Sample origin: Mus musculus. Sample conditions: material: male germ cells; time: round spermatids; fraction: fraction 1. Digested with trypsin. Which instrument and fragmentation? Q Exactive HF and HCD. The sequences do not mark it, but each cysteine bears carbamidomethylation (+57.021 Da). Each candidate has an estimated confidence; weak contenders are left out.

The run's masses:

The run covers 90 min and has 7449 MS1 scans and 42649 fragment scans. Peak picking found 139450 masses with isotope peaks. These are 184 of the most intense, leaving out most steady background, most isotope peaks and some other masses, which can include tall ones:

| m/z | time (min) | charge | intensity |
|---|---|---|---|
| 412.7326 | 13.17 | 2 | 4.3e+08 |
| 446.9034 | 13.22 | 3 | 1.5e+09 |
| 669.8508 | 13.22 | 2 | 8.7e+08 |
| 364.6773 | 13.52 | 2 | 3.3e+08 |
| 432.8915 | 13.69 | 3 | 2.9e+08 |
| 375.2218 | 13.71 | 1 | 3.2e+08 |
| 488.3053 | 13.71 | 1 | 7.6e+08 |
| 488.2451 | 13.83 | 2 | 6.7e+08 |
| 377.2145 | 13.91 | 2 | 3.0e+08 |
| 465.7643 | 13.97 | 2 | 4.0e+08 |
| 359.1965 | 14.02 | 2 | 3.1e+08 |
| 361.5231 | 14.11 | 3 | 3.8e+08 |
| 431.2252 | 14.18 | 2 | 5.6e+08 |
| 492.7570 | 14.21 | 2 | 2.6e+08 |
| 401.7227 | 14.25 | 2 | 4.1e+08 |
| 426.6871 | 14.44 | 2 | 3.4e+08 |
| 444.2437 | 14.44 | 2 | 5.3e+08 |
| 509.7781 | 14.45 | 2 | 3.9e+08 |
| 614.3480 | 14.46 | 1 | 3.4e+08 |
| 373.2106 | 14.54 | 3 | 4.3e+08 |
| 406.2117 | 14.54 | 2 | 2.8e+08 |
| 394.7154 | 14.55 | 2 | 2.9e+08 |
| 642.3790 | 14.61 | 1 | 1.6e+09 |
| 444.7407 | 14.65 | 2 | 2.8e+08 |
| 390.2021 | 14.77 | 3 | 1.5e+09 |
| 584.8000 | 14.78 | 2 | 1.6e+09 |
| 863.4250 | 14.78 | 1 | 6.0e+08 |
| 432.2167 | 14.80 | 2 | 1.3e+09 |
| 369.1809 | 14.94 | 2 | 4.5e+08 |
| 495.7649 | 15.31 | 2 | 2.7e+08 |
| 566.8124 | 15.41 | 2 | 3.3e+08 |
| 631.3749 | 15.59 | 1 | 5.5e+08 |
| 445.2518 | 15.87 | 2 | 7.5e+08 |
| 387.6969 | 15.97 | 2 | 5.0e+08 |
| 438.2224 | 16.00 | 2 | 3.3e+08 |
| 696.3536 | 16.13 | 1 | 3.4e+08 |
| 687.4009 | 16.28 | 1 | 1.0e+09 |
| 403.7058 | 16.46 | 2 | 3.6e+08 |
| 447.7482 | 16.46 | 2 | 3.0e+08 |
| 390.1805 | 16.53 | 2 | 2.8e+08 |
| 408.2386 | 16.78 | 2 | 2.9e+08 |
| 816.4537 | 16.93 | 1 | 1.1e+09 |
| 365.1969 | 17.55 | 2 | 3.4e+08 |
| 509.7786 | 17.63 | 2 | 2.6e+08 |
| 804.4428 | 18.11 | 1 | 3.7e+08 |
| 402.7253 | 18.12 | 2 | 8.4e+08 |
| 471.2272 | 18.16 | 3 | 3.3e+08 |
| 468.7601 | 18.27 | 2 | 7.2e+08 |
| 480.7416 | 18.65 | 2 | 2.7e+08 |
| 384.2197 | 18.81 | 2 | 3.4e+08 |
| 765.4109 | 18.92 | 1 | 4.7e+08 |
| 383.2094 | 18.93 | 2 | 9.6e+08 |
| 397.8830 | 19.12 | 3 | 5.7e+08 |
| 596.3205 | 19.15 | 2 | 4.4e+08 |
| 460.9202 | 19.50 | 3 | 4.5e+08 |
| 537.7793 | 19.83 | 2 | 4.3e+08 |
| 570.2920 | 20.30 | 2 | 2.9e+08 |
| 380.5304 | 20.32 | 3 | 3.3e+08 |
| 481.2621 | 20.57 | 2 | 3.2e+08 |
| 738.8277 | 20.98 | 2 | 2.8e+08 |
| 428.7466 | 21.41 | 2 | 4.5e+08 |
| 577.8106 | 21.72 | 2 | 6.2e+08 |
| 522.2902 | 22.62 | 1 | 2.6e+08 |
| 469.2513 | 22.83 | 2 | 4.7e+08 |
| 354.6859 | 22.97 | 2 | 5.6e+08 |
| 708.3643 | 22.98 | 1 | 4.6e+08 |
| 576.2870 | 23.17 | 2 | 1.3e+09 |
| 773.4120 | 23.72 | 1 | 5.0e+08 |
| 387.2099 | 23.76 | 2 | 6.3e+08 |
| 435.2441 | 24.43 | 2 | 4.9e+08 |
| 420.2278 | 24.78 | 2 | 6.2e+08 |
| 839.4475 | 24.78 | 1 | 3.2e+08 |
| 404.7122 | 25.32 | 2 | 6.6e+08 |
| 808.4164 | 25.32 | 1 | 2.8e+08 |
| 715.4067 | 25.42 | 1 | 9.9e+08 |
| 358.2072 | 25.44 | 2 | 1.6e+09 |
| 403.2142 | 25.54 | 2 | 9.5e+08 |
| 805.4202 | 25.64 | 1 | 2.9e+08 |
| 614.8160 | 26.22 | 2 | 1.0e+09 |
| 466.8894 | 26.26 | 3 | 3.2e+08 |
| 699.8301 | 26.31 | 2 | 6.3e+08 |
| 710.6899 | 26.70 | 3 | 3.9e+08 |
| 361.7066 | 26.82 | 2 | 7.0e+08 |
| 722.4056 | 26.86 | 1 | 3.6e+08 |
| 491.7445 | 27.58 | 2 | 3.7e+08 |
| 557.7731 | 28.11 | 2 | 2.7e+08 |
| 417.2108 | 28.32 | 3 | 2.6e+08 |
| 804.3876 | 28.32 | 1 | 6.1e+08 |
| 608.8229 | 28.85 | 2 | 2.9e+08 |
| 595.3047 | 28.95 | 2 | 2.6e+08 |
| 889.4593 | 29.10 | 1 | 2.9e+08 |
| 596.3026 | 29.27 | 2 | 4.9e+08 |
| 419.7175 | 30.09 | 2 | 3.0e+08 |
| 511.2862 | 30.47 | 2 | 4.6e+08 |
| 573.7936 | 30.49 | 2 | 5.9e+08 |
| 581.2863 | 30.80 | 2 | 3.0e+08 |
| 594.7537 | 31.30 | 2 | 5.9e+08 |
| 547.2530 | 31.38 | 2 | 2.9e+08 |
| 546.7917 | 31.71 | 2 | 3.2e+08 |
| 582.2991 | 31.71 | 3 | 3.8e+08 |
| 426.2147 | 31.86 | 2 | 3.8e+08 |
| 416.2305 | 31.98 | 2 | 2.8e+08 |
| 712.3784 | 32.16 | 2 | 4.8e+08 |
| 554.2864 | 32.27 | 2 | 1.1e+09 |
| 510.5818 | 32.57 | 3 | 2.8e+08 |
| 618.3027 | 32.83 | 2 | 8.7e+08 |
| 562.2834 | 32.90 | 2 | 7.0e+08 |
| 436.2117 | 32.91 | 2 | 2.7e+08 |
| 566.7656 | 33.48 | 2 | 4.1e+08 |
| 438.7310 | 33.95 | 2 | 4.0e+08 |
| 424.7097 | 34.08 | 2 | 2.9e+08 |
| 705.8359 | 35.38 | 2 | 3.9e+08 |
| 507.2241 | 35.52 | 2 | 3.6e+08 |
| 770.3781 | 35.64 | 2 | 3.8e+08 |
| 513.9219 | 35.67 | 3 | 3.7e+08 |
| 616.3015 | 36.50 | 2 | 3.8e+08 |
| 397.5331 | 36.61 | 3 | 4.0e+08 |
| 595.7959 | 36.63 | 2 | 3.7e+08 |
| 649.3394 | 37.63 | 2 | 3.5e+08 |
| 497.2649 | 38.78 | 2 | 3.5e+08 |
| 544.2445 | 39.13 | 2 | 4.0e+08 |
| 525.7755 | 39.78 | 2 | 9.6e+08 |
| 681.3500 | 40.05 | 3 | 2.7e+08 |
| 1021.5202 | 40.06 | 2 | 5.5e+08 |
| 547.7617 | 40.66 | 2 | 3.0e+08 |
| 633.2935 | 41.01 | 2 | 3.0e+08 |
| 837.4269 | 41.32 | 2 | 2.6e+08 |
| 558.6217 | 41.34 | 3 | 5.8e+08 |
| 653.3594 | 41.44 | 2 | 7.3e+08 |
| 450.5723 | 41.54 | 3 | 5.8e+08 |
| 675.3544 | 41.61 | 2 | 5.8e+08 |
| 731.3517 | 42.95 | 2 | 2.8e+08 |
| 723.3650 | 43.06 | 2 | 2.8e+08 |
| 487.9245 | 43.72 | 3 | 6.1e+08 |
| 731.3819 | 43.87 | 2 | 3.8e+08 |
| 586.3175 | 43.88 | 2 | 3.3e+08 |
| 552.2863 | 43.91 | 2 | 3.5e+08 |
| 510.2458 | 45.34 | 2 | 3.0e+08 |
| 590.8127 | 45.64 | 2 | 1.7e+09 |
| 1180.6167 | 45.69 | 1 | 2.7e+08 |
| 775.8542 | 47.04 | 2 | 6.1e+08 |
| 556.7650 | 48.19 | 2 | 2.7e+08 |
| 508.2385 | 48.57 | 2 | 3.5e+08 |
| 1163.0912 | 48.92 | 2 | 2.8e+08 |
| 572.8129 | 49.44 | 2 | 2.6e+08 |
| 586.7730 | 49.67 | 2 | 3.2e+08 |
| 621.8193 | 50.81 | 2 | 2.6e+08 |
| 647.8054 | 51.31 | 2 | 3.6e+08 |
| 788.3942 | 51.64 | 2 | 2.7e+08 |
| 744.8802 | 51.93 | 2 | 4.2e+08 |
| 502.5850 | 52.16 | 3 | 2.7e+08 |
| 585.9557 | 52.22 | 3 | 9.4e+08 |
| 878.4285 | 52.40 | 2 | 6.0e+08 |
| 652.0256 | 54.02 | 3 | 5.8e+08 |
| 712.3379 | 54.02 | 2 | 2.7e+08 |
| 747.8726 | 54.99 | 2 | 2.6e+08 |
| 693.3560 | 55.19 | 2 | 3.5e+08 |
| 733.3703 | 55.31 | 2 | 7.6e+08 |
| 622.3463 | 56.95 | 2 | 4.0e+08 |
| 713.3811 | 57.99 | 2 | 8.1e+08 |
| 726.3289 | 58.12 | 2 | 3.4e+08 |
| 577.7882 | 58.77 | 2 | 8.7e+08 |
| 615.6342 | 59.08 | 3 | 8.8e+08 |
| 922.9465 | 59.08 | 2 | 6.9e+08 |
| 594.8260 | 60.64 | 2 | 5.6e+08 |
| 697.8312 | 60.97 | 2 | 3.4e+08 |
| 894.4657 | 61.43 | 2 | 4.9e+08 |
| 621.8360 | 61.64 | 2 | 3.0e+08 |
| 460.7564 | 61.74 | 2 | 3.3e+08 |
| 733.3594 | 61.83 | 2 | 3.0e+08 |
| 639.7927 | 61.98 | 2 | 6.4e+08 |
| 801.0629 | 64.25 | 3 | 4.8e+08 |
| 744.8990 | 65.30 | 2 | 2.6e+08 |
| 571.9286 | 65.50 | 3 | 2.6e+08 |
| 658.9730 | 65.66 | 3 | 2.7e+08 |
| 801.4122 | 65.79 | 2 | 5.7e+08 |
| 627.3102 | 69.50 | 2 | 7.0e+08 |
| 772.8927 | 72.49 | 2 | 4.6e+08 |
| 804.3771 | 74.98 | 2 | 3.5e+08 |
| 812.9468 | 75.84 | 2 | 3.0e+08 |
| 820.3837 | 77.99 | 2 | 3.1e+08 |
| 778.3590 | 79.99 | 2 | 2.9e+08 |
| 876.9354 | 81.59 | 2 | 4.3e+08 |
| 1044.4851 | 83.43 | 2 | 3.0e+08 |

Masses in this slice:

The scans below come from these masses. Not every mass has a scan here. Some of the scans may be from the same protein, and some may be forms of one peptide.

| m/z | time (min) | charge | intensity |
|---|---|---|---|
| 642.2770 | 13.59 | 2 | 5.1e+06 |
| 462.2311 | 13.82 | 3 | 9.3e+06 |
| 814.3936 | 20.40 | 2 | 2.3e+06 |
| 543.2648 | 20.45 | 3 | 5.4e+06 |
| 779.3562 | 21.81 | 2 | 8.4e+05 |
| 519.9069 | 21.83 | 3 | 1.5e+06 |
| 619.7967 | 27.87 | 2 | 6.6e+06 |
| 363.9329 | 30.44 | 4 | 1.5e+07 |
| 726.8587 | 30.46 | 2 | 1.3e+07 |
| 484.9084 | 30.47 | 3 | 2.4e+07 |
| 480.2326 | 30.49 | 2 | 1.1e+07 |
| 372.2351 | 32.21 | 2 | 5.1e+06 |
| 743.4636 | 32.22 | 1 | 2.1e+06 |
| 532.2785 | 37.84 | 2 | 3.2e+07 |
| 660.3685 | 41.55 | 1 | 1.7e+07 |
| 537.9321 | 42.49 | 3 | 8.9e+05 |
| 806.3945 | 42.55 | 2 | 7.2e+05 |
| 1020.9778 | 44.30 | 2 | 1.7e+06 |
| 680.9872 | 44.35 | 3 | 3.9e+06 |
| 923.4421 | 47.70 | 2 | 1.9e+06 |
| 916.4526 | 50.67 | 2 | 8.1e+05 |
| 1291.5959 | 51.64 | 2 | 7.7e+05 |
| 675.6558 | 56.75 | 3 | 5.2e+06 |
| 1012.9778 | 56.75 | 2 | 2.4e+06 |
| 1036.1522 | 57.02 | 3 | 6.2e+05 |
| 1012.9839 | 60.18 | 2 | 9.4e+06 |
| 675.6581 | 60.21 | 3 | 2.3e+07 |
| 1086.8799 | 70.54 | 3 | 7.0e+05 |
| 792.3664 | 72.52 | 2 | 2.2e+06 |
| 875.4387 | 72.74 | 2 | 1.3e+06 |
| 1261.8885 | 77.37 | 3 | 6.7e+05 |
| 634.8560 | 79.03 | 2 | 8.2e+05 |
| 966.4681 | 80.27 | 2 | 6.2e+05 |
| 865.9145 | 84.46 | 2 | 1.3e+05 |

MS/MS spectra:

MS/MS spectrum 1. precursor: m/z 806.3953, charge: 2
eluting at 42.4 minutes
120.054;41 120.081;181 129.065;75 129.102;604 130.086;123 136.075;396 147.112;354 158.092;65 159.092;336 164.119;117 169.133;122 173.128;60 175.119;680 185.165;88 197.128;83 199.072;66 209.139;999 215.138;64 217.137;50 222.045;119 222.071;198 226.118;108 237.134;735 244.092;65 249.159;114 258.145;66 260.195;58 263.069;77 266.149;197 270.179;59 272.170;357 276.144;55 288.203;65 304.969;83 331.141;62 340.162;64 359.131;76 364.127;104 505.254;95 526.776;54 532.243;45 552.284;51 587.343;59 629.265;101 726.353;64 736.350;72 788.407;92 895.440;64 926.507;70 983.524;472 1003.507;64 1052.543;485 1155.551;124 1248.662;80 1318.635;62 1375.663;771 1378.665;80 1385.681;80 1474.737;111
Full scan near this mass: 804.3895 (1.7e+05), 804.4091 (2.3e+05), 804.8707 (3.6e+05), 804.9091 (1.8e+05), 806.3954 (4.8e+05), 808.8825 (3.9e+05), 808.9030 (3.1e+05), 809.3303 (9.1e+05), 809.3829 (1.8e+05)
Top hit: HVGYGDGPGGQLLGER (confidence 90%)
Interpreted peaks: y1 (175.12), y5 (587.34), y9 (926.51), y10 (983.52), y13 (1318.64), y14 (1375.66), y15 (1474.74), b2 (237.13), b6 (629.27), y1-NH3 (158.09), b3-H2O (276.14), a2 (209.14), int(PGGQ) (340.16), imm Y (136.08)

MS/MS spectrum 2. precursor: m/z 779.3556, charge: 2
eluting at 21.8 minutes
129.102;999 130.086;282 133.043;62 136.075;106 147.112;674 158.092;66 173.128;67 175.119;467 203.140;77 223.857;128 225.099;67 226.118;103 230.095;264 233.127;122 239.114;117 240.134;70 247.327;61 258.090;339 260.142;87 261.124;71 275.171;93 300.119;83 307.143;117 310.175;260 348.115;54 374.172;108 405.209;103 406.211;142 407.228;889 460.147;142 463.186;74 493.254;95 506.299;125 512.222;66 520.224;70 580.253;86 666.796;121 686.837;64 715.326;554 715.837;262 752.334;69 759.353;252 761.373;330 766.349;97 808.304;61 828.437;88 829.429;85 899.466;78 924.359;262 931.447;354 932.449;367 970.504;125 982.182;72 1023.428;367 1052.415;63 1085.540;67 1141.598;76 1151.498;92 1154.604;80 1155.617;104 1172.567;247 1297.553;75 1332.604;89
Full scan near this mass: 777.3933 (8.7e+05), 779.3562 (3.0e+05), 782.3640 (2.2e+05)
Top hit: GAPCSDAAGHQVPYK (confidence 99%)
Interpreted peaks: y1 (147.11), y2 (310.18), y3 (407.23), y4 (506.30), y7 (828.44), y8 (899.47), y9 (970.50), y10 (1085.54), y11 (1172.57), y12 (1332.60), y12++ (666.80), y13++ (715.33), b3 (226.12), b10 (924.36), b11 (1052.42), b12 (1151.50), y1-H2O (129.10), y1-NH3 (130.09), y7-NH3++ (406.21), int(PCSD) (460.15), imm C(cam) (133.04), imm Y (136.08)

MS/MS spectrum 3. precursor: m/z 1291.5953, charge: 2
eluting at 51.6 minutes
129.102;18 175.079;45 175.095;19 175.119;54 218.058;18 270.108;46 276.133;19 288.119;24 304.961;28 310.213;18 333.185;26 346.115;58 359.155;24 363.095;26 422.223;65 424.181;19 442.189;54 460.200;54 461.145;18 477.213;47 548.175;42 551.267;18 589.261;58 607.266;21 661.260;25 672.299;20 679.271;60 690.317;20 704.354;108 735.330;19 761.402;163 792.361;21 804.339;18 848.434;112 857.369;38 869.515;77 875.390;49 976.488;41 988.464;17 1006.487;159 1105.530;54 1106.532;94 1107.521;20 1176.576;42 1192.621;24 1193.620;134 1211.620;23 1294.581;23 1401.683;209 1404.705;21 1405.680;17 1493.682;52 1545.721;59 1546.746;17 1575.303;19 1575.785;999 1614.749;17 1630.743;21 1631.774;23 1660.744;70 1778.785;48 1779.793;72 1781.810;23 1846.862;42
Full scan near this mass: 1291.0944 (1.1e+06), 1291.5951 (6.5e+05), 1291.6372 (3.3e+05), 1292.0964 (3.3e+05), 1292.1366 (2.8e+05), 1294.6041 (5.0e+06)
Top hit: DTAATFQSVDGSPQAEQSPLESTSK selected as M+1 (confidence 99%)
Interpreted peaks: y4 (422.22), y5 (551.27), y7 (761.40), y8 (848.43), y9 (976.49), y10 (1105.53), y11 (1176.58), y13 (1401.68), y15 (1545.72), y16 (1660.74), y18 (1846.86), b3 (288.12), b4 (359.16), b5 (460.20), b6 (607.27), b7 (735.33), y1-H2O (129.10), b3-H2O (270.11), b5-H2O (442.19), b6-H2O (589.26), b8-H2O (804.34), y10 13C (1106.53)

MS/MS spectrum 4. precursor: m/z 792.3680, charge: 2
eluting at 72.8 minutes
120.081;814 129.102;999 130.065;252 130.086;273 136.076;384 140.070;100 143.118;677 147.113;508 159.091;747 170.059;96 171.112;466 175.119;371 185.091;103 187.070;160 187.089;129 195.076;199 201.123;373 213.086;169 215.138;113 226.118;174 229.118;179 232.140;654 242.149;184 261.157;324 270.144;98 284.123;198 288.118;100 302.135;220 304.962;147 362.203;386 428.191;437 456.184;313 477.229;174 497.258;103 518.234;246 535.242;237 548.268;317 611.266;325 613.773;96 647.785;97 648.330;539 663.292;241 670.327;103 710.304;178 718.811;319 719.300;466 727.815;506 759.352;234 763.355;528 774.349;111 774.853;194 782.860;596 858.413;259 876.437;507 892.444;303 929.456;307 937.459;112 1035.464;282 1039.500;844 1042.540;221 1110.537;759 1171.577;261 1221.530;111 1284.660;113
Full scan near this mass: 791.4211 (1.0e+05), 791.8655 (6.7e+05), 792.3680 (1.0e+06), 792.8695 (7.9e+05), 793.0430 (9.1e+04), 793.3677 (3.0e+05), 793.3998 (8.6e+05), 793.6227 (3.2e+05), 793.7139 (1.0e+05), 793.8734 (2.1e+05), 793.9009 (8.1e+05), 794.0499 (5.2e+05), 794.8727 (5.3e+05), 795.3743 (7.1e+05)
Top hit: ETGWAYLDLSTN(deam)GR (confidence 98%)
Interpreted peaks: y1 (175.12), y2 (232.14), y5 (535.24), y6 (648.33), y7 (763.36), y8 (876.44), y9 (1039.50), y10 (1110.54), b3 (288.12), b2-H2O (213.09), b4-H2O (456.18), imm Y (136.08), imm W (159.09)

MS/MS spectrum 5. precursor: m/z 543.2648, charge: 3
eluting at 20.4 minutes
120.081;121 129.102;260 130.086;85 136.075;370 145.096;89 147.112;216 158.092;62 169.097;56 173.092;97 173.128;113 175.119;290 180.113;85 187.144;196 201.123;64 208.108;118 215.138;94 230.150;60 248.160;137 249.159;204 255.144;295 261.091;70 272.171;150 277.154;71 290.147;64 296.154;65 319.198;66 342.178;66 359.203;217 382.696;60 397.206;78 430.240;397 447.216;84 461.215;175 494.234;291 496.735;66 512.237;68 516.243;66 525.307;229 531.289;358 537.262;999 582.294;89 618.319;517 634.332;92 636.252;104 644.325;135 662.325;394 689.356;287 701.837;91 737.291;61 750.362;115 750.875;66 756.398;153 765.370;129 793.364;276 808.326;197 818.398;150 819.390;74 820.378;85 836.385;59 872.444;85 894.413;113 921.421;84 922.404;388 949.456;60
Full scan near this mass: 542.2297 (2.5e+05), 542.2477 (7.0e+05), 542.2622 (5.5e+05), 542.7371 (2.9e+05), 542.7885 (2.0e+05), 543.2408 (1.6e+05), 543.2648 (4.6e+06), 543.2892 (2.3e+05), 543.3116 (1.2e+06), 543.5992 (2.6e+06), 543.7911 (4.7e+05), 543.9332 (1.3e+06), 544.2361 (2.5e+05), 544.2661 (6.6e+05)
Top hit: QPERPAMEASTASPR (confidence 90%)
Interpreted peaks: y1 (175.12), y2 (272.17), y3 (359.20), y4 (430.24), y5 (531.29), y6 (618.32), y7 (689.36), y8 (818.40), y13++ (701.84), y14++ (750.36), y1-NH3 (158.09), y2-NH3 (255.14), y3-NH3 (342.18), b2-H2O (208.11), b4-NH3 (494.23), b6-NH3 (662.33), b7-NH3 (793.36), b8-H2O (921.42), b8-NH3 (922.40), b8-H2O++ (461.22), b9-H2O++ (496.74), prec-H2O+++ (537.26), int(TA-CO) (145.10), int(PA) (169.10), int(TA) (173.09), int(ME) (261.09)

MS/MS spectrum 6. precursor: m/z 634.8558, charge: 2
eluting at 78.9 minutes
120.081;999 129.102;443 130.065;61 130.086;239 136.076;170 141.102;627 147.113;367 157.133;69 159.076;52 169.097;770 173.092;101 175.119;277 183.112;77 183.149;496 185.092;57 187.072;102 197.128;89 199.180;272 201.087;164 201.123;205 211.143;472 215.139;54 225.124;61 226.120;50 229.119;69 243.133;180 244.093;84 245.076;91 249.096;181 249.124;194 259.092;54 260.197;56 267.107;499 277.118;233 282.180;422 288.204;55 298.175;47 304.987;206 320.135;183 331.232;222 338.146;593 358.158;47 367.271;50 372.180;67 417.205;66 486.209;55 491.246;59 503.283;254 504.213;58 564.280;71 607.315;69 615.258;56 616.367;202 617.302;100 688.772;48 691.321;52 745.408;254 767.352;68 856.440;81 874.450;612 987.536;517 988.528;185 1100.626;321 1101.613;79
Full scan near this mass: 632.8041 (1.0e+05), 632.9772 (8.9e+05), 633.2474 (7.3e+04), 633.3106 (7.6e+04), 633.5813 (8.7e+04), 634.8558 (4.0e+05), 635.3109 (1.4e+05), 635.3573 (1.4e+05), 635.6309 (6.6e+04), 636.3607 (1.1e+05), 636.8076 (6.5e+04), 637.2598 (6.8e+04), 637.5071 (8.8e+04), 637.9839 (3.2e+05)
Top hit: APLIEELGDALK (confidence 99%)
Interpreted peaks: y1 (147.11), y2 (260.20), y3 (331.23), y5 (503.28), y6 (616.37), y7 (745.41), y8 (874.45), y9 (987.54), y10 (1100.63), b2 (169.10), b3 (282.18), y1-H2O (129.10), y1-NH3 (130.09), y8-H2O (856.44), a2 (141.10), int(GDA) (244.09)

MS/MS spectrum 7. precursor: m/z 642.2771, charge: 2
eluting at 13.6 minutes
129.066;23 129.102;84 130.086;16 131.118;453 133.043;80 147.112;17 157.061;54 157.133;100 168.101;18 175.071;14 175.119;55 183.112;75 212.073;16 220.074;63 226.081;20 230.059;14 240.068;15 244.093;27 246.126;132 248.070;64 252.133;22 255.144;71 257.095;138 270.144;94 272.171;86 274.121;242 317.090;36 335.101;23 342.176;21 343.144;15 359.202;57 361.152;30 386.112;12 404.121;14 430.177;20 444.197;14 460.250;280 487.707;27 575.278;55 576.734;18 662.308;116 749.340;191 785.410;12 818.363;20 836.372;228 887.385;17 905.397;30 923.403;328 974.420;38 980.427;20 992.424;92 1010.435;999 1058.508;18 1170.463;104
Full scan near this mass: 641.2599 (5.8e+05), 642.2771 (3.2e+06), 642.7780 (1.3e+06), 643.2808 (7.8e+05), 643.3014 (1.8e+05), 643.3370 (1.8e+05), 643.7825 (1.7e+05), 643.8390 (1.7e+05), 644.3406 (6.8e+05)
Top hit: LCSSSSSDTSPR (confidence 99%)
Interpreted peaks: y1 (175.12), y2 (272.17), y3 (359.20), y4 (460.25), y5 (575.28), y6 (662.31), y7 (749.34), y8 (836.37), y9 (923.40), y10 (1010.44), y11 (1170.46), b2 (274.12), b3 (361.15), y2-NH3 (255.14), y3-NH3 (342.18), y8-H2O (818.36), y9-H2O (905.40), y10-H2O (992.42), y11-H2O++ (576.73), b3-H2O (343.14), b4-H2O (430.18), a2 (246.13), int(SS-H2O) (157.06), int(SS) (175.07), int(CS-CO) (220.07), int(CS-H2O) (230.06), int(CS) (248.07), int(CSS-H2O) (317.09), int(CSS) (335.10), imm C(cam) (133.04)

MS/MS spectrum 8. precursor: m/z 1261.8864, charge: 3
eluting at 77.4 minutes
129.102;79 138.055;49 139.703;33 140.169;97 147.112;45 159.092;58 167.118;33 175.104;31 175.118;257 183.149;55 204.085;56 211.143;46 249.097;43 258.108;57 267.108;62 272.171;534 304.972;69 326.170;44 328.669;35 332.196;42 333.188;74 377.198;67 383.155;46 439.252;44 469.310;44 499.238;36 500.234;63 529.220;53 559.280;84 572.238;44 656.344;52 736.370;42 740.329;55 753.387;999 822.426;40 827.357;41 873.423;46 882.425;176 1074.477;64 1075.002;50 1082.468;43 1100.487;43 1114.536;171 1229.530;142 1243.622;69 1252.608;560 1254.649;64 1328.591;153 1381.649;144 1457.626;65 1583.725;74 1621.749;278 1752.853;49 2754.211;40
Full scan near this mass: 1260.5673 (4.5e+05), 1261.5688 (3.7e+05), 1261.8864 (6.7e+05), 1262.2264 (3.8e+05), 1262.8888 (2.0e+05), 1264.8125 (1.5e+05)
Top hit: SLESHWSSWEVEGSWDQGWQEPSSVEPPPEGTR selected as M+1 (confidence 85%)
Interpreted peaks: y1 (175.12), y3 (333.19), y5 (559.28), y6 (656.34), y6++ (328.67), y7 (753.39), y7++ (377.20), y8 (882.43), y12 (1252.61), y13 (1381.65), y16 (1752.85), b6 (740.33), b7 (827.36), b9 (1100.49), b10 (1229.53), b11 (1328.59), b12 (1457.63), y7-NH3 (736.37), b9-H2O (1082.47), int(QE) (258.11), int(VEP) (326.17), int(PSSVE) (500.23), imm W (159.09)

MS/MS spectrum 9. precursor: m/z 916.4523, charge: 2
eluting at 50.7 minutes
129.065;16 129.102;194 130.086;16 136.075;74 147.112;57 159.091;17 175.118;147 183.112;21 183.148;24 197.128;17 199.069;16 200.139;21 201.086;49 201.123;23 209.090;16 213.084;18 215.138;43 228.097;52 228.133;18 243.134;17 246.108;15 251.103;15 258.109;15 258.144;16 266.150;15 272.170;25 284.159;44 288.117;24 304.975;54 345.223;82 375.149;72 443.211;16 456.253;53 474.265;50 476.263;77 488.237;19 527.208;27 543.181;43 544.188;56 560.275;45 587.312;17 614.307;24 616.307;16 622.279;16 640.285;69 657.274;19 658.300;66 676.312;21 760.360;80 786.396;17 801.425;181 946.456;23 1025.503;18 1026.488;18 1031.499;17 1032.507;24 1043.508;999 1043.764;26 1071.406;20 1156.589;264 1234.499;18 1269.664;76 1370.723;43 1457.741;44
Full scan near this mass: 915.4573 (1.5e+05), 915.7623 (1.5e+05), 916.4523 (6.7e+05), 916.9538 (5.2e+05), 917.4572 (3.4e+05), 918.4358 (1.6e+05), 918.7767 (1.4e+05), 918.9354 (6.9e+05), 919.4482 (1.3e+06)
Top hit: SSAESTLLPSVAEQQER (confidence 99%)
Interpreted peaks: y1 (175.12), y4 (560.28), y6 (760.36), y8 (946.46), y9 (1043.51), y10 (1156.59), y11 (1269.66), y12 (1370.72), y13 (1457.74), b3 (246.11), b4 (375.15), b7 (676.31), y9-H2O (1025.50), y9-NH3 (1026.49), b3-H2O (228.10), b7-H2O (658.30), int(TL-H2O) (197.13), int(AE) (201.09), int(TL) (215.14), int(EQ) (258.11), int(SVA) (258.14), int(PSV-H2O) (266.15), int(PSV) (284.16), int(SAE) (288.12)

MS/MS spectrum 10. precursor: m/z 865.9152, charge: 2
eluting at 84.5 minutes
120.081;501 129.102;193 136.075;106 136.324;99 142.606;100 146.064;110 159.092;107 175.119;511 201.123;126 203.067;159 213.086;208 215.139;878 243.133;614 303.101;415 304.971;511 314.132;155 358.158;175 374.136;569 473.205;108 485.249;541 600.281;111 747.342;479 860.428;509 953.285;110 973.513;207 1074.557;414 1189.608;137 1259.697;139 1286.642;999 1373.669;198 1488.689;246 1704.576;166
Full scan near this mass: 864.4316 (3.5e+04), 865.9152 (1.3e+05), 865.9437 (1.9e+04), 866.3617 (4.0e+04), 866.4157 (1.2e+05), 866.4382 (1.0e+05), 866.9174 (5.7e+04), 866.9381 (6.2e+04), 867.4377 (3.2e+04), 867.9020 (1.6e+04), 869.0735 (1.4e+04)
Top hit: LEDSPDTLLFDYFR (confidence 99%)
Interpreted peaks: y1 (175.12), y3 (485.25), y4 (600.28), y5 (747.34), y6 (860.43), y7 (973.51), y8 (1074.56), y10 (1286.64), y11 (1373.67), y12 (1488.69), b2 (243.13), b3 (358.16), a2 (215.14), int(DS) (203.07), int(PD) (213.09), int(PDT) (314.13), imm F (120.08), imm Y (136.08)

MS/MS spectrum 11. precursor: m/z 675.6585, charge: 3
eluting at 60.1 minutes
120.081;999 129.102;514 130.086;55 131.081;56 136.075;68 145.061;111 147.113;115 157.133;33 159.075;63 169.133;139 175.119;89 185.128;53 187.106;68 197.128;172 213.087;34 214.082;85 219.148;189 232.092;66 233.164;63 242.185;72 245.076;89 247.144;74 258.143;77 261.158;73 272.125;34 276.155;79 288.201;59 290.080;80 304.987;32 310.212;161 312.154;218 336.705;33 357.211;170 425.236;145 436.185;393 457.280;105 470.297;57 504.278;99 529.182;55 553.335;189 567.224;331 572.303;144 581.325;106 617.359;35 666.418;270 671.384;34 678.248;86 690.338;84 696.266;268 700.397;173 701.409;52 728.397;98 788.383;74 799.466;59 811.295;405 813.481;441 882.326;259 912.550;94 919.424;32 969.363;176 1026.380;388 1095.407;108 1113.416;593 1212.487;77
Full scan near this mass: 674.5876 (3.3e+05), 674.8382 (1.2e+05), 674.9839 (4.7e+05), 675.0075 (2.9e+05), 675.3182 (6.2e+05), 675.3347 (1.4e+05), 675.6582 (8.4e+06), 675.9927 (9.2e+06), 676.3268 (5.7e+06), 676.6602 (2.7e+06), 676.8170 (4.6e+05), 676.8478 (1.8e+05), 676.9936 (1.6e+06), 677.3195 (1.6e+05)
Top hit: IKDPVLFVSGSADEMCEK (confidence 99%)
Interpreted peaks: y1 (147.11), y2 (276.16), y3 (436.19), y4 (567.22), y5 (696.27), y6 (811.30), y7 (882.33), y8 (969.36), y9 (1026.38), y10 (1113.42), y11 (1212.49), b2 (242.19), b3 (357.21), b5 (553.34), b6 (666.42), b7 (813.48), b8 (912.55), y1-H2O (129.10), y1-NH3 (130.09), y2-H2O (258.14), y10-H2O (1095.41), int(SA-CO) (131.08), int(SG) (145.06), int(SA) (159.08), int(PV-CO) (169.13), int(VS) (187.11), int(PV) (197.13), int(DP) (213.09), int(SGS-H2O) (214.08), int(FV-CO) (219.15), int(SGS) (232.09), int(LF-CO) (233.16), int(DE) (245.08), int(FV) (247.14), int(LF) (261.16), int(CE) (290.08), int(PVL) (310.21), int(DPV) (312.15), int(DPVL) (425.24), int(PVLF) (457.28), imm F (120.08)

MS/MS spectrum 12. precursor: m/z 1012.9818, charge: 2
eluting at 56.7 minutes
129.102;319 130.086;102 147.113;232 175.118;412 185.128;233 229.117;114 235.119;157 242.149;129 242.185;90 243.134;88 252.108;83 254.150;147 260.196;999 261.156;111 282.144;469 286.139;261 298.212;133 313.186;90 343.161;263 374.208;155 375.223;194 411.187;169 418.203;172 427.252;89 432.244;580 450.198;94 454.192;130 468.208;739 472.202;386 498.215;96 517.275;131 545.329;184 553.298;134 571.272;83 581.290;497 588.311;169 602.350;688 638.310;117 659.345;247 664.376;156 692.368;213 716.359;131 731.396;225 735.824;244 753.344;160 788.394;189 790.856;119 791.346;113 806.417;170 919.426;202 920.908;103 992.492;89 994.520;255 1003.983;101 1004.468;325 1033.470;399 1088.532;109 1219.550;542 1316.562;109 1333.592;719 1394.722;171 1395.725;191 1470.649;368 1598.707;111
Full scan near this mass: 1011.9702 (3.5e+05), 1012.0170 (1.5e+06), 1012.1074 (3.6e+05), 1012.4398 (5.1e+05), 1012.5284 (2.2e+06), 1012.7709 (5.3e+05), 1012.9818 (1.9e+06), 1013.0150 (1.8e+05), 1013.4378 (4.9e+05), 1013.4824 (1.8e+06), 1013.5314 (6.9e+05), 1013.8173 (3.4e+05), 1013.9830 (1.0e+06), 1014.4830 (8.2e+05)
Top hit: LALEQHNWNMEAAVQDR (confidence 99%)
Interpreted peaks: y1 (175.12), y3 (418.20), y4 (517.28), y5 (588.31), y6 (659.35), y7 (788.39), y8 (919.43), y9 (1033.47), y10 (1219.55), y11 (1333.59), y12 (1470.65), y12++ (735.82), y13 (1598.71), b2 (185.13), b3 (298.21), b4 (427.25), b6 (692.37), b7 (806.42), b8 (992.49), y11-NH3 (1316.56), y13-H2O++ (790.86), y13-NH3++ (791.35), b9-H2O (1088.53), a6 (664.38), prec-H2O++ (1003.98), prec-NH3++ (1004.47), int(AAV) (242.15), int(VQD) (343.16)

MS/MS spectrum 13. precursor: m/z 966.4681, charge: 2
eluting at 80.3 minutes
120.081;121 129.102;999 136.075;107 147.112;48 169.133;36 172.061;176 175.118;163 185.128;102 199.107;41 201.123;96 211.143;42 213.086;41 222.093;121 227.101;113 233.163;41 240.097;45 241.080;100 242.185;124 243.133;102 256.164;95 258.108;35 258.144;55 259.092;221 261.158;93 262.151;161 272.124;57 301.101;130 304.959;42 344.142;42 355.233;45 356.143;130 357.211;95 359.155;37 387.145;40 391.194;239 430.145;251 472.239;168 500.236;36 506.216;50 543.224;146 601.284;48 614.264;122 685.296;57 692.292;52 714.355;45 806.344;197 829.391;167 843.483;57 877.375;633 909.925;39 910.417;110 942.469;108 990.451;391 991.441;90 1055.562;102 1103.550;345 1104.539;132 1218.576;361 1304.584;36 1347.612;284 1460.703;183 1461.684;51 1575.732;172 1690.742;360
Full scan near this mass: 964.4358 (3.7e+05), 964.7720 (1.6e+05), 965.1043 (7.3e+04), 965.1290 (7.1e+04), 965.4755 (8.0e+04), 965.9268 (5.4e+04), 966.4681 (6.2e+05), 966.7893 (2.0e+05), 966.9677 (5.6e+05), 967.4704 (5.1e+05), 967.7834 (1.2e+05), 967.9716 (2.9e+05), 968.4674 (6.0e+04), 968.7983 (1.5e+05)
Top hit: IKDDLEDLIANWDESR (confidence 99%)
Interpreted peaks: y1 (175.12), y2 (262.15), y3 (391.19), y4 (506.22), y5 (692.29), y6 (806.34), y7 (877.38), y8 (990.45), y9 (1103.55), y10 (1218.58), y11 (1347.61), y12 (1460.70), y13 (1575.73), y14 (1690.74), y15++ (909.93), b2 (242.19), b3 (357.21), b4 (472.24), b6 (714.36), b7 (829.39), b8 (942.47), b9 (1055.56), y10-NH3++ (601.28), int(IA) (185.13), int(LE) (243.13), int(DDL) (344.14), int(KDD) (359.16)

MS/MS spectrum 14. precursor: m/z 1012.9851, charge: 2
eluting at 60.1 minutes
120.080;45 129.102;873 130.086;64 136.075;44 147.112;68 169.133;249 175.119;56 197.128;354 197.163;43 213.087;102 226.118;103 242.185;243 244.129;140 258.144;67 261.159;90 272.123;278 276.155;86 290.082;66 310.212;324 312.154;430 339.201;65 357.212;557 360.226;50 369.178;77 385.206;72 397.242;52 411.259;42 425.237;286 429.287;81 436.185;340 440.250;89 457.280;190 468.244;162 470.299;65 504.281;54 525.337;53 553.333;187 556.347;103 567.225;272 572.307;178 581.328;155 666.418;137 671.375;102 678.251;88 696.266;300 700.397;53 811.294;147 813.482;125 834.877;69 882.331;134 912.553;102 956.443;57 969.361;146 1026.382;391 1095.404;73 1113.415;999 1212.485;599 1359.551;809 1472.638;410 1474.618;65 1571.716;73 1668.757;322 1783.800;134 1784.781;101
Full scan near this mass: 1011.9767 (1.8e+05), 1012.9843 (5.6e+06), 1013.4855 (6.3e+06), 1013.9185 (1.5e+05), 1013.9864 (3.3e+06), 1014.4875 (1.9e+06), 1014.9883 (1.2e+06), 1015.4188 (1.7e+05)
The same neutral mass as scan 11, at another charge and at about the same time. Shared peaks include that scan's y4, y5, y6, y7, y8, y9, y10 and y11.
Top hit: IKDPVLFVSGSADEMCEK (confidence 99%)
Interpreted peaks: y1 (147.11), y2 (276.16), y3 (436.19), y4 (567.23), y5 (696.27), y6 (811.29), y7 (882.33), y8 (969.36), y9 (1026.38), y10 (1113.42), y11 (1212.49), y12 (1359.55), y13 (1472.64), y14 (1571.72), y15 (1668.76), y15++ (834.88), y17++ (956.44), b2 (242.19), b3 (357.21), b5 (553.33), b6 (666.42), b7 (813.48), b8 (912.55), y1-H2O (129.10), y1-NH3 (130.09), y2-H2O (258.14), y5-H2O (678.25), y10-H2O (1095.40), b3-H2O (339.20), a5 (525.34), int(PV-CO) (169.13), int(PV) (197.13), int(DP) (213.09), int(KD) (244.13), int(LF) (261.16), int(CE) (290.08), int(PVL) (310.21), int(DPV) (312.15), int(VLF) (360.23), int(DPVL) (425.24), int(KDPV) (440.25), int(PVLF) (457.28), int(PVLFV) (556.35), imm F (120.08)

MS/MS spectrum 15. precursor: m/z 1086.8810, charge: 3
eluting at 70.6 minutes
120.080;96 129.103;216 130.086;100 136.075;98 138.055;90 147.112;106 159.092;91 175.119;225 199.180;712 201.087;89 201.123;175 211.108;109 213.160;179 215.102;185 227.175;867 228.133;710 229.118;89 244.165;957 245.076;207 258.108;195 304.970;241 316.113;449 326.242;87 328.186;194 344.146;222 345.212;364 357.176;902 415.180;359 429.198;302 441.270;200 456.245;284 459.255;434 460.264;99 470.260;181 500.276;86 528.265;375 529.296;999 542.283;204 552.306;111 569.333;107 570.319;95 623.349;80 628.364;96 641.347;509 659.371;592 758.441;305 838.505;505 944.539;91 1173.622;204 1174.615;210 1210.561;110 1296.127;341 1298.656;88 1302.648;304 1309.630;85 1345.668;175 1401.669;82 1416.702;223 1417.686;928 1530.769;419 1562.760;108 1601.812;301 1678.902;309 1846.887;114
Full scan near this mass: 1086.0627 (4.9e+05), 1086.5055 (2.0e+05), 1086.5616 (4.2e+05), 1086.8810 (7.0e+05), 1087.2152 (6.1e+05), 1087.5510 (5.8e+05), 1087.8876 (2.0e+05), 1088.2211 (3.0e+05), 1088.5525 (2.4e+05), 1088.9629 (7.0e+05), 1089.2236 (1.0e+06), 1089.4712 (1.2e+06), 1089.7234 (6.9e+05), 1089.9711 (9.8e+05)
Top hit: VQEVLVSAEEETEHPGNSATEALPLVPSPTK (confidence 90%)
Interpreted peaks: y1 (147.11), y3 (345.21), y5 (529.30), y6 (628.36), y8 (838.51), y17 (1678.90), y25++ (1296.13), y26++ (1345.67), b2 (228.13), b3 (357.18), b4 (456.25), b5 (569.33), y1-H2O (129.10), y1-NH3 (130.09), y3-NH3 (328.19), b2-NH3 (211.11), b5-NH3 (552.31), int(EVLV) (441.27), int(QEVL) (470.26)

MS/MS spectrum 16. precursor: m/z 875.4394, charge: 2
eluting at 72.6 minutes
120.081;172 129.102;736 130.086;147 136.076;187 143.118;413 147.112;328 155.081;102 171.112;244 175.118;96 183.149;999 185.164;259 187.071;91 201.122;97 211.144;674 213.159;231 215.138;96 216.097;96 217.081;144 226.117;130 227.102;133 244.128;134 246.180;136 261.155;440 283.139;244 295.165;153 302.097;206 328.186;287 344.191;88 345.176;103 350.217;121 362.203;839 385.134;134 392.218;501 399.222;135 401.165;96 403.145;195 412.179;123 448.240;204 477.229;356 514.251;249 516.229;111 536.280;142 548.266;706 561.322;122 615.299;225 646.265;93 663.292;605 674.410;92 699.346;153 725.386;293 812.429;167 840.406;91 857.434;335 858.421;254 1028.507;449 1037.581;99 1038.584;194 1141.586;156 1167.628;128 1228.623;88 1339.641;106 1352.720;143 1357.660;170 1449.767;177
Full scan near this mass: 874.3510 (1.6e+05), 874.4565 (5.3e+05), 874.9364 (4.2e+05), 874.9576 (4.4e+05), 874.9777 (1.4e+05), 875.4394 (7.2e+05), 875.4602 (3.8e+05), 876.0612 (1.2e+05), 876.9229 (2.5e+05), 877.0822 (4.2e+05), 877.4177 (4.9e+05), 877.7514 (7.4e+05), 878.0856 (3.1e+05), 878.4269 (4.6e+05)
Top hit: VLHGEYLTDISEPIY selected as M+1 (confidence 99%)
Interpreted peaks: y2 (295.17), y3 (392.22), b2 (213.16), b3 (350.22), b5 (536.28), b6 (699.35), b7 (812.43), b9 (1028.51), b10 (1141.59), b11 (1228.62), b12 (1357.66), b8-H2O++ (448.24), b12-H2O (1339.64), a2 (185.16), imm Y (136.08)

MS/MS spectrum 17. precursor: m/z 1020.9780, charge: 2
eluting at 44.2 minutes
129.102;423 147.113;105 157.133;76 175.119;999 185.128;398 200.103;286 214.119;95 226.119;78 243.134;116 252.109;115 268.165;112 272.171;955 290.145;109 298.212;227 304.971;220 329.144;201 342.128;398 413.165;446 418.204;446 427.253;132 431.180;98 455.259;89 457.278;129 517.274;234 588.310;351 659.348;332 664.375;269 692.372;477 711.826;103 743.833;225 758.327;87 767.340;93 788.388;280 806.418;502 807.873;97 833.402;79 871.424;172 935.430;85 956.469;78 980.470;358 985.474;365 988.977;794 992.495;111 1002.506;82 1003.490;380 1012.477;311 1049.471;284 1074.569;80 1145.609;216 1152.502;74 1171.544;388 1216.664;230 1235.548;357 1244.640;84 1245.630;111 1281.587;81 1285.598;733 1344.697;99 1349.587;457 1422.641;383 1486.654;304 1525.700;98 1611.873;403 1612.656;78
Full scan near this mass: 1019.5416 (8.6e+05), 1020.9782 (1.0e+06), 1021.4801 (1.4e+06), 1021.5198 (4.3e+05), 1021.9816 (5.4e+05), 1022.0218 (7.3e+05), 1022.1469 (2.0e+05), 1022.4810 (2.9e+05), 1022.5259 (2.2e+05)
Against scan 12, this peptide measures about 15.99 Da heavier. Recurring here: scan 12's b7, b8, y1, y3, y4, y5, y6 and y7. Shifted by that mass: scan 12's y8 to 935.43, y9 to 1049.47, y10 to 1235.55, y11 to 1349.59, y12 to 1486.65.
Top hit: LALEQHNWNM(ox)EAAVQDR (confidence 99%)
Interpreted peaks: y1 (175.12), y2 (290.15), y3 (418.20), y4 (517.27), y5 (588.31), y6 (659.35), y7 (788.39), y8 (935.43), y9 (1049.47), y10 (1235.55), y11 (1349.59), y12 (1486.65), y12++ (743.83), b2 (185.13), b3 (298.21), b4 (427.25), b6 (692.37), b7 (806.42), b8 (992.50), y8-CH4SO (871.42), y9-CH4SO (985.47), y10-CH4SO (1171.54), y11-CH4SO (1285.60), y12-CH4SO++ (711.83), a2 (157.13), a6 (664.38), prec-CH4SO++ (988.98), prec-NH3++ (1012.48), int(LE) (243.13), int(HN) (252.11)

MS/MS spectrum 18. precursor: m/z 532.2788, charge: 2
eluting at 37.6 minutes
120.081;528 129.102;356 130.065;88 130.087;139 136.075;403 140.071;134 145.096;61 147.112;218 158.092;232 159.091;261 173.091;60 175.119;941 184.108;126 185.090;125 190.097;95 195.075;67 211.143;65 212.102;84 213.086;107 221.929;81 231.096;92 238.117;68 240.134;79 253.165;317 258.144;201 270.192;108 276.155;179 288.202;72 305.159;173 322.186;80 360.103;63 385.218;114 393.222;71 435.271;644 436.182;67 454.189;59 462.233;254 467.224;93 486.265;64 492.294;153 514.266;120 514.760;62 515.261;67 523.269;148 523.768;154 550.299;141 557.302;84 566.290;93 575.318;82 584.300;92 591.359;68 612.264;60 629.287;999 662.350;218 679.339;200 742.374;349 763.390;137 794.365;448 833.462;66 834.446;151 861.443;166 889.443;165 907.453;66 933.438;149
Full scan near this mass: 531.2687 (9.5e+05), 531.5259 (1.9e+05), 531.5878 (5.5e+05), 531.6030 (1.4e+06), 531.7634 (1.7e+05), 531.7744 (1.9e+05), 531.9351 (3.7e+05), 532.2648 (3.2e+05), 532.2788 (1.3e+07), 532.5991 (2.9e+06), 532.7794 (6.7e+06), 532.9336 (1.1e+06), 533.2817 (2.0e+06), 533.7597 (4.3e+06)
Top hit: LRDEDLFR (confidence 99%)
Interpreted peaks: y1 (175.12), y2 (322.19), y3 (435.27), y4 (550.30), y5 (679.34), y6 (794.37), b2 (270.19), b3 (385.22), b4 (514.27), b5 (629.29), b6 (742.37), b7 (889.44), y1-NH3 (158.09), y2-NH3 (305.16), y7-NH3 (933.44), y7-NH3++ (467.22), b2-NH3 (253.17), b5-NH3 (612.26), a4 (486.27), a7 (861.44), prec-H2O++ (523.27), prec-NH3++ (523.77), int(DED) (360.10), imm F (120.08)

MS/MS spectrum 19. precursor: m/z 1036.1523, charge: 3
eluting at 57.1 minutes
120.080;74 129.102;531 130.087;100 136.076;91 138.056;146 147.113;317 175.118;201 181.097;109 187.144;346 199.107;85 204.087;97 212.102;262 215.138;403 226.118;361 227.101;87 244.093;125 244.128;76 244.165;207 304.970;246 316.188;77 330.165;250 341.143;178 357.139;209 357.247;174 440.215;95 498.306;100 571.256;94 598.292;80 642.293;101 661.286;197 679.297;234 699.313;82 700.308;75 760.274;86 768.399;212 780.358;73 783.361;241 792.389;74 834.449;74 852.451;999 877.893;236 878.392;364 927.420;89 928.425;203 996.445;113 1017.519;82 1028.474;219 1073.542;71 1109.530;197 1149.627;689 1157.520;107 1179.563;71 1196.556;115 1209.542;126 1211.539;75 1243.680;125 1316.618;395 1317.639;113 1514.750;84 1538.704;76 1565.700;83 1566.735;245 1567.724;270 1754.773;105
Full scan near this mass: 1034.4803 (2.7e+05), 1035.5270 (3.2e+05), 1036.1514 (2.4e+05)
Top hit: VPQDMAGPEALSPNMCQEPTVPQEHTLK selected as M+2 (confidence 90%)
Interpreted peaks: y1 (147.11), y4 (498.31), y7 (852.45), y10 (1149.63), b4 (440.22), b5 (571.26), b6 (642.29), b7 (699.31), b10 (996.45), b11 (1109.53), b12 (1196.56), b15 (1538.70), y1-H2O (129.10), y1-NH3 (130.09), y7-H2O (834.45), int(AGP) (226.12), int(PQD) (341.14), int(PNMCQE) (760.27)

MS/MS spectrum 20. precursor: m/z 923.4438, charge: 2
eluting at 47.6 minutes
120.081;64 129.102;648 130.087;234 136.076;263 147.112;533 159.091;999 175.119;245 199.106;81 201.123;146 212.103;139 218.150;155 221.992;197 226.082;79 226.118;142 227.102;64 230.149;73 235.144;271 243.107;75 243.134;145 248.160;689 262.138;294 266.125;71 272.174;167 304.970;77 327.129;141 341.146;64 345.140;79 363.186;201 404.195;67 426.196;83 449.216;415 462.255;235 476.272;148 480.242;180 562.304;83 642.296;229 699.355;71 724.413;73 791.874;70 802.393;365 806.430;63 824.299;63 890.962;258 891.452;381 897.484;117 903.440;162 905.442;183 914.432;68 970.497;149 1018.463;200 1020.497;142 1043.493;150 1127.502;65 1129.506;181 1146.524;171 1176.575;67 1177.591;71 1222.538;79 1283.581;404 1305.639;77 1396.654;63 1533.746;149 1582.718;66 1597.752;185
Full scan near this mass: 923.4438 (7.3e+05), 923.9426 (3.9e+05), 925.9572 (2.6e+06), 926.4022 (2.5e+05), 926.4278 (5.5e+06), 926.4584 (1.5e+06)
Top hit: unknown
Some peaks fit a peptide that may have been co-isolated: YVWIHQDTPQDSLDK (2+, m/z 922.94): y1 (147.11), y2 (262.14), b3 (449.22), y4 (462.26), b4 (562.30), y7 (802.39), y8 (903.44), y9 (1018.46), b8 (1043.49), y10 (1146.52), y11 (1283.58)

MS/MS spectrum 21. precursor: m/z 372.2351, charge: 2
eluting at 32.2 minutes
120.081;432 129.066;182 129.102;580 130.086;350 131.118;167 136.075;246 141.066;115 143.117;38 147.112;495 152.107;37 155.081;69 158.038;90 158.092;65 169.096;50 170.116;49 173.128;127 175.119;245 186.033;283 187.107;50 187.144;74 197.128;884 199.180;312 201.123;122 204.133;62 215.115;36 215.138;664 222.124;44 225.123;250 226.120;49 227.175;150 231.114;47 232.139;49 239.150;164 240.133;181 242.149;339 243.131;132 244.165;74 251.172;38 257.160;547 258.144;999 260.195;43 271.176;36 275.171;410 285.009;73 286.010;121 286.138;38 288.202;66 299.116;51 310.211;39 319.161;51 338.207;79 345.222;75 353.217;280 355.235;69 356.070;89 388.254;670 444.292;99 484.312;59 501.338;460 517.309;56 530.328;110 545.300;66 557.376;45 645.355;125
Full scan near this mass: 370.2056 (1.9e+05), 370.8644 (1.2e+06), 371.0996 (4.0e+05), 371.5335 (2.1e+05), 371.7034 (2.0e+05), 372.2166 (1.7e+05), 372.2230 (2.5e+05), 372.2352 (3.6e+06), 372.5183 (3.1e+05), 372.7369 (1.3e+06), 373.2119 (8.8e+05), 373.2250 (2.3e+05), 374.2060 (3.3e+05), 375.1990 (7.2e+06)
Top hit: ELILAGK (confidence 90%); or ELLLAGK (confidence 5%)
Interpreted peaks under the best match: y1 (147.11), y2 (204.13), y3 (275.17), y4 (388.25), y5 (501.34), y5++ (251.17), b2 (243.13), y1-H2O (129.10), y1-NH3 (130.09), y2-NH3 (187.11), y3-H2O (257.16), y3-NH3 (258.14), y5-NH3 (484.31), b2-H2O (225.12), b3-H2O (338.21), a2 (215.14), int(LAG) (242.15), int(ILAG) (355.24)

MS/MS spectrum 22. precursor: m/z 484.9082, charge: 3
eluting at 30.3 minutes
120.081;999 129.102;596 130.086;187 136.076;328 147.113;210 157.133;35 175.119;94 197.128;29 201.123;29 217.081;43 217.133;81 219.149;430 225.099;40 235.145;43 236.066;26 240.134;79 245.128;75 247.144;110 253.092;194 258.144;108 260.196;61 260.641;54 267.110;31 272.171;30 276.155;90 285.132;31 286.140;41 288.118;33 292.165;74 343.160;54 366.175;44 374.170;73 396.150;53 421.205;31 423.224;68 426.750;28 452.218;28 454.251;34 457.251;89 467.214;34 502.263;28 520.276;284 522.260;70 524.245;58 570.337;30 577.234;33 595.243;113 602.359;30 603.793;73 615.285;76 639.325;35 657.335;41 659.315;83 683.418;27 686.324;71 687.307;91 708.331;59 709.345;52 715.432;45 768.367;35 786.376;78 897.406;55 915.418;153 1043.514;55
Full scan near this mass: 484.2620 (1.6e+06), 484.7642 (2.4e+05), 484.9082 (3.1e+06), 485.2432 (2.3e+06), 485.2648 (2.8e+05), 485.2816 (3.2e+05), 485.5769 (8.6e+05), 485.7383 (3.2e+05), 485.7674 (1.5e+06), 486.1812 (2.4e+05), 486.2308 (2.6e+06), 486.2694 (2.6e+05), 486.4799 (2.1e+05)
Top hit: FVYKEEHPFEK (confidence 99%)
Interpreted peaks: y1 (147.11), y2 (276.16), y3 (423.22), y4 (520.28), y4++ (260.64), y5 (657.34), y6 (786.38), y7 (915.42), y8 (1043.51), y8++ (522.26), y9++ (603.79), b2 (247.14), y1-H2O (129.10), y1-NH3 (130.09), y2-H2O (258.14), y4-H2O (502.26), y5-H2O (639.33), y6-H2O (768.37), y7-H2O (897.41), a2 (219.15), int(PF-CO) (217.13), int(PF) (245.13), int(EH) (267.11), int(YK) (292.17), int(PFE) (374.17), int(EEH) (396.15), int(YKE) (421.21), int(KEEH) (524.25), imm F (120.08), imm Y (136.08)
Likely interfering peptide: DHINDIIK (2+, m/z 484.26): b2 (253.09), y2 (260.20), b3 (366.18), b5 (595.24), b6 (708.33), y6 (715.43)

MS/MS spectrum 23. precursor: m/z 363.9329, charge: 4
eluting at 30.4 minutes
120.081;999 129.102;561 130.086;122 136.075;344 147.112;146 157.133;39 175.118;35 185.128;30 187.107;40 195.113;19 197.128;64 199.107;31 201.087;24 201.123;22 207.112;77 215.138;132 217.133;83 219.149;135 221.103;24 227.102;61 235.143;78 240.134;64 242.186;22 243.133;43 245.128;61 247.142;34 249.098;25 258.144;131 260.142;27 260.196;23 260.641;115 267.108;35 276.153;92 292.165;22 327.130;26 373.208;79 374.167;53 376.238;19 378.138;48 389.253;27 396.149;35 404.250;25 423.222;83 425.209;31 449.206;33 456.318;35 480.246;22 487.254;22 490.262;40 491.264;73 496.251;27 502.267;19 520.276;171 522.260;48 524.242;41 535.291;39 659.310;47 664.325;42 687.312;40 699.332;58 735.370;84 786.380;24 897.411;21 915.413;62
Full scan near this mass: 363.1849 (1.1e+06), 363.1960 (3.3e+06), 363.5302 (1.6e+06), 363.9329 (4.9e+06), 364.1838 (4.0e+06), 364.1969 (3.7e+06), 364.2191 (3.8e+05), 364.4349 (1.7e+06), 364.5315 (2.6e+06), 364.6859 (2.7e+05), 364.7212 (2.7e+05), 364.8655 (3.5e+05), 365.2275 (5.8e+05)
The same neutral mass as scan 22, at another charge and at about the same time. The peaks in common include scan 22's y1, y2, y3, y4, y4++, y6, y7 and y8++.
Top hit: FVYKEEHPFEK (confidence 99%)
Interpreted peaks: y1 (147.11), y2 (276.15), y3 (423.22), y4 (520.28), y4++ (260.64), y6 (786.38), y7 (915.41), y8++ (522.26), b2 (247.14), y1-H2O (129.10), y1-NH3 (130.09), y2-H2O (258.14), y4-H2O (502.27), y7-H2O (897.41), y7-H2O++ (449.21), a2 (219.15), int(PF-CO) (217.13), int(PF) (245.13), int(EH-H2O) (249.10), int(EH) (267.11), int(YK) (292.17), int(PFE) (374.17), int(EEH-H2O) (378.14), int(EEH) (396.15), int(KEEH) (524.24), imm F (120.08), imm Y (136.08)

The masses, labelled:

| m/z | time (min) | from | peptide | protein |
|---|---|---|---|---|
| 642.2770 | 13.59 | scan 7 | LCSSSSSDTSPR | Zc3hc1 |
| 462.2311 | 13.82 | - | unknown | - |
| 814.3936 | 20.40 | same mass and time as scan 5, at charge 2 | QPERPAMEASTASPR | - |
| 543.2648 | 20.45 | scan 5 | QPERPAMEASTASPR | - |
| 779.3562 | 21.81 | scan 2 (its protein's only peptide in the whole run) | GAPCSDAAGHQVPYK | Ctbs (rests on one peptide) |
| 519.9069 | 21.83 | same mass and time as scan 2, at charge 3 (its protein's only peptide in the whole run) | GAPCSDAAGHQVPYK | Ctbs (rests on one peptide) |
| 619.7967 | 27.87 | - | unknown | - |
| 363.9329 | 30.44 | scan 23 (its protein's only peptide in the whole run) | FVYKEEHPFEK | Gabarap (rests on one peptide) |
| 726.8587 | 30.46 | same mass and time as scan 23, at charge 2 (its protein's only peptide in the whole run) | FVYKEEHPFEK | Gabarap (rests on one peptide) |
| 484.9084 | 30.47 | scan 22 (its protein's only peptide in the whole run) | FVYKEEHPFEK | Gabarap (rests on one peptide) |
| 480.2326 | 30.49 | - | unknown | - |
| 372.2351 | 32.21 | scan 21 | ELILAGK | Dctn4 (or a close relative) |
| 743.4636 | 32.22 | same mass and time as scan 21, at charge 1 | ELILAGK | Dctn4 (or a close relative) |
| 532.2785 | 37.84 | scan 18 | LRDEDLFR | Tex30 |
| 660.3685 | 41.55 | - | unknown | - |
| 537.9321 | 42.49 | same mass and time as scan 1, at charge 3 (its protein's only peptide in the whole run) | HVGYGDGPGGQLLGER | Nek3 (rests on one peptide) |
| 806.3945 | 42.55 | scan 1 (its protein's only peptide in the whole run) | HVGYGDGPGGQLLGER | Nek3 (rests on one peptide) |
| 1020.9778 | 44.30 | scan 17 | LALEQHNWNM(ox)EAAVQDR | Faf2 |
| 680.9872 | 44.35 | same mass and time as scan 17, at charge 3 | LALEQHNWNM(ox)EAAVQDR | Faf2 |
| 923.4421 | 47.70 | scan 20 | unknown | - |
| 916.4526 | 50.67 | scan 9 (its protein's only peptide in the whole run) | SSAESTLLPSVAEQQER | Mterf3 (rests on one peptide) |
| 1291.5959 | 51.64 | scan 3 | DTAATFQSVDGSPQAEQSPLESTSK selected as M+1 | Zc3hc1 |
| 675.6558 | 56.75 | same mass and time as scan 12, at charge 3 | LALEQHNWNMEAAVQDR | Faf2 |
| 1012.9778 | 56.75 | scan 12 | LALEQHNWNMEAAVQDR | Faf2 |
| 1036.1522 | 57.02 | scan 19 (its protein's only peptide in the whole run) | VPQDMAGPEALSPNMCQEPTVPQEHTLK selected as M+2 | Hemgn (rests on one peptide) |
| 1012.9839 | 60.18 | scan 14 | IKDPVLFVSGSADEMCEK | Tex30 |
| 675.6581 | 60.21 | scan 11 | IKDPVLFVSGSADEMCEK | Tex30 |
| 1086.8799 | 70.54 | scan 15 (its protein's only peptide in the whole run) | VQEVLVSAEEETEHPGNSATEALPLVPSPTK | Hemgn (rests on one peptide) |
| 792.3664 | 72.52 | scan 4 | ETGWAYLDLSTN(deam)GR | Plbd2 |
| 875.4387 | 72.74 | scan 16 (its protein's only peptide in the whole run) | VLHGEYLTDISEPIY selected as M+1 | Styxl1 (rests on one peptide) |
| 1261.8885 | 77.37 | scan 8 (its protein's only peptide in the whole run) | SLESHWSSWEVEGSWDQGWQEPSSVEPPPEGTR selected as M+1 | Scyl1 (rests on one peptide) |
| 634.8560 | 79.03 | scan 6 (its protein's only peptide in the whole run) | APLIEELGDALK | Shq1 (rests on one peptide) |
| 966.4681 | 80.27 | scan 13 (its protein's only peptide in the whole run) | IKDDLEDLIANWDESR | Ect2 (rests on one peptide) |
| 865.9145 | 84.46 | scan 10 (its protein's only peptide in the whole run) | LEDSPDTLLFDYFR | Styxl1 (rests on one peptide) |

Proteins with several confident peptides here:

- Scans 3 and 7: 2 peptides of Zinc finger C3HC-type protein 1 (Zc3hc1, Q80YV2). These scans cover residues 51-75 and 404-415 of its 501 residues.
- Scans 10 and 16: 2 peptides of Serine/threonine/tyrosine interacting-like 1 (Styxl1, Q9DAR2). These scans cover residues 221-234 and 307-321 of its 321 residues.
- Scans 11, 14 and 18: 2 peptides of Testis-expressed protein 30 (Tex30, Q3TUU5). These scans cover residues 143-168 of its 225 residues.
- Scans 15 and 19: 2 peptides of Hemogen (Hemgn, Q9ERZ0). These scans cover residues 97-127 and 230-257 of its 503 residues.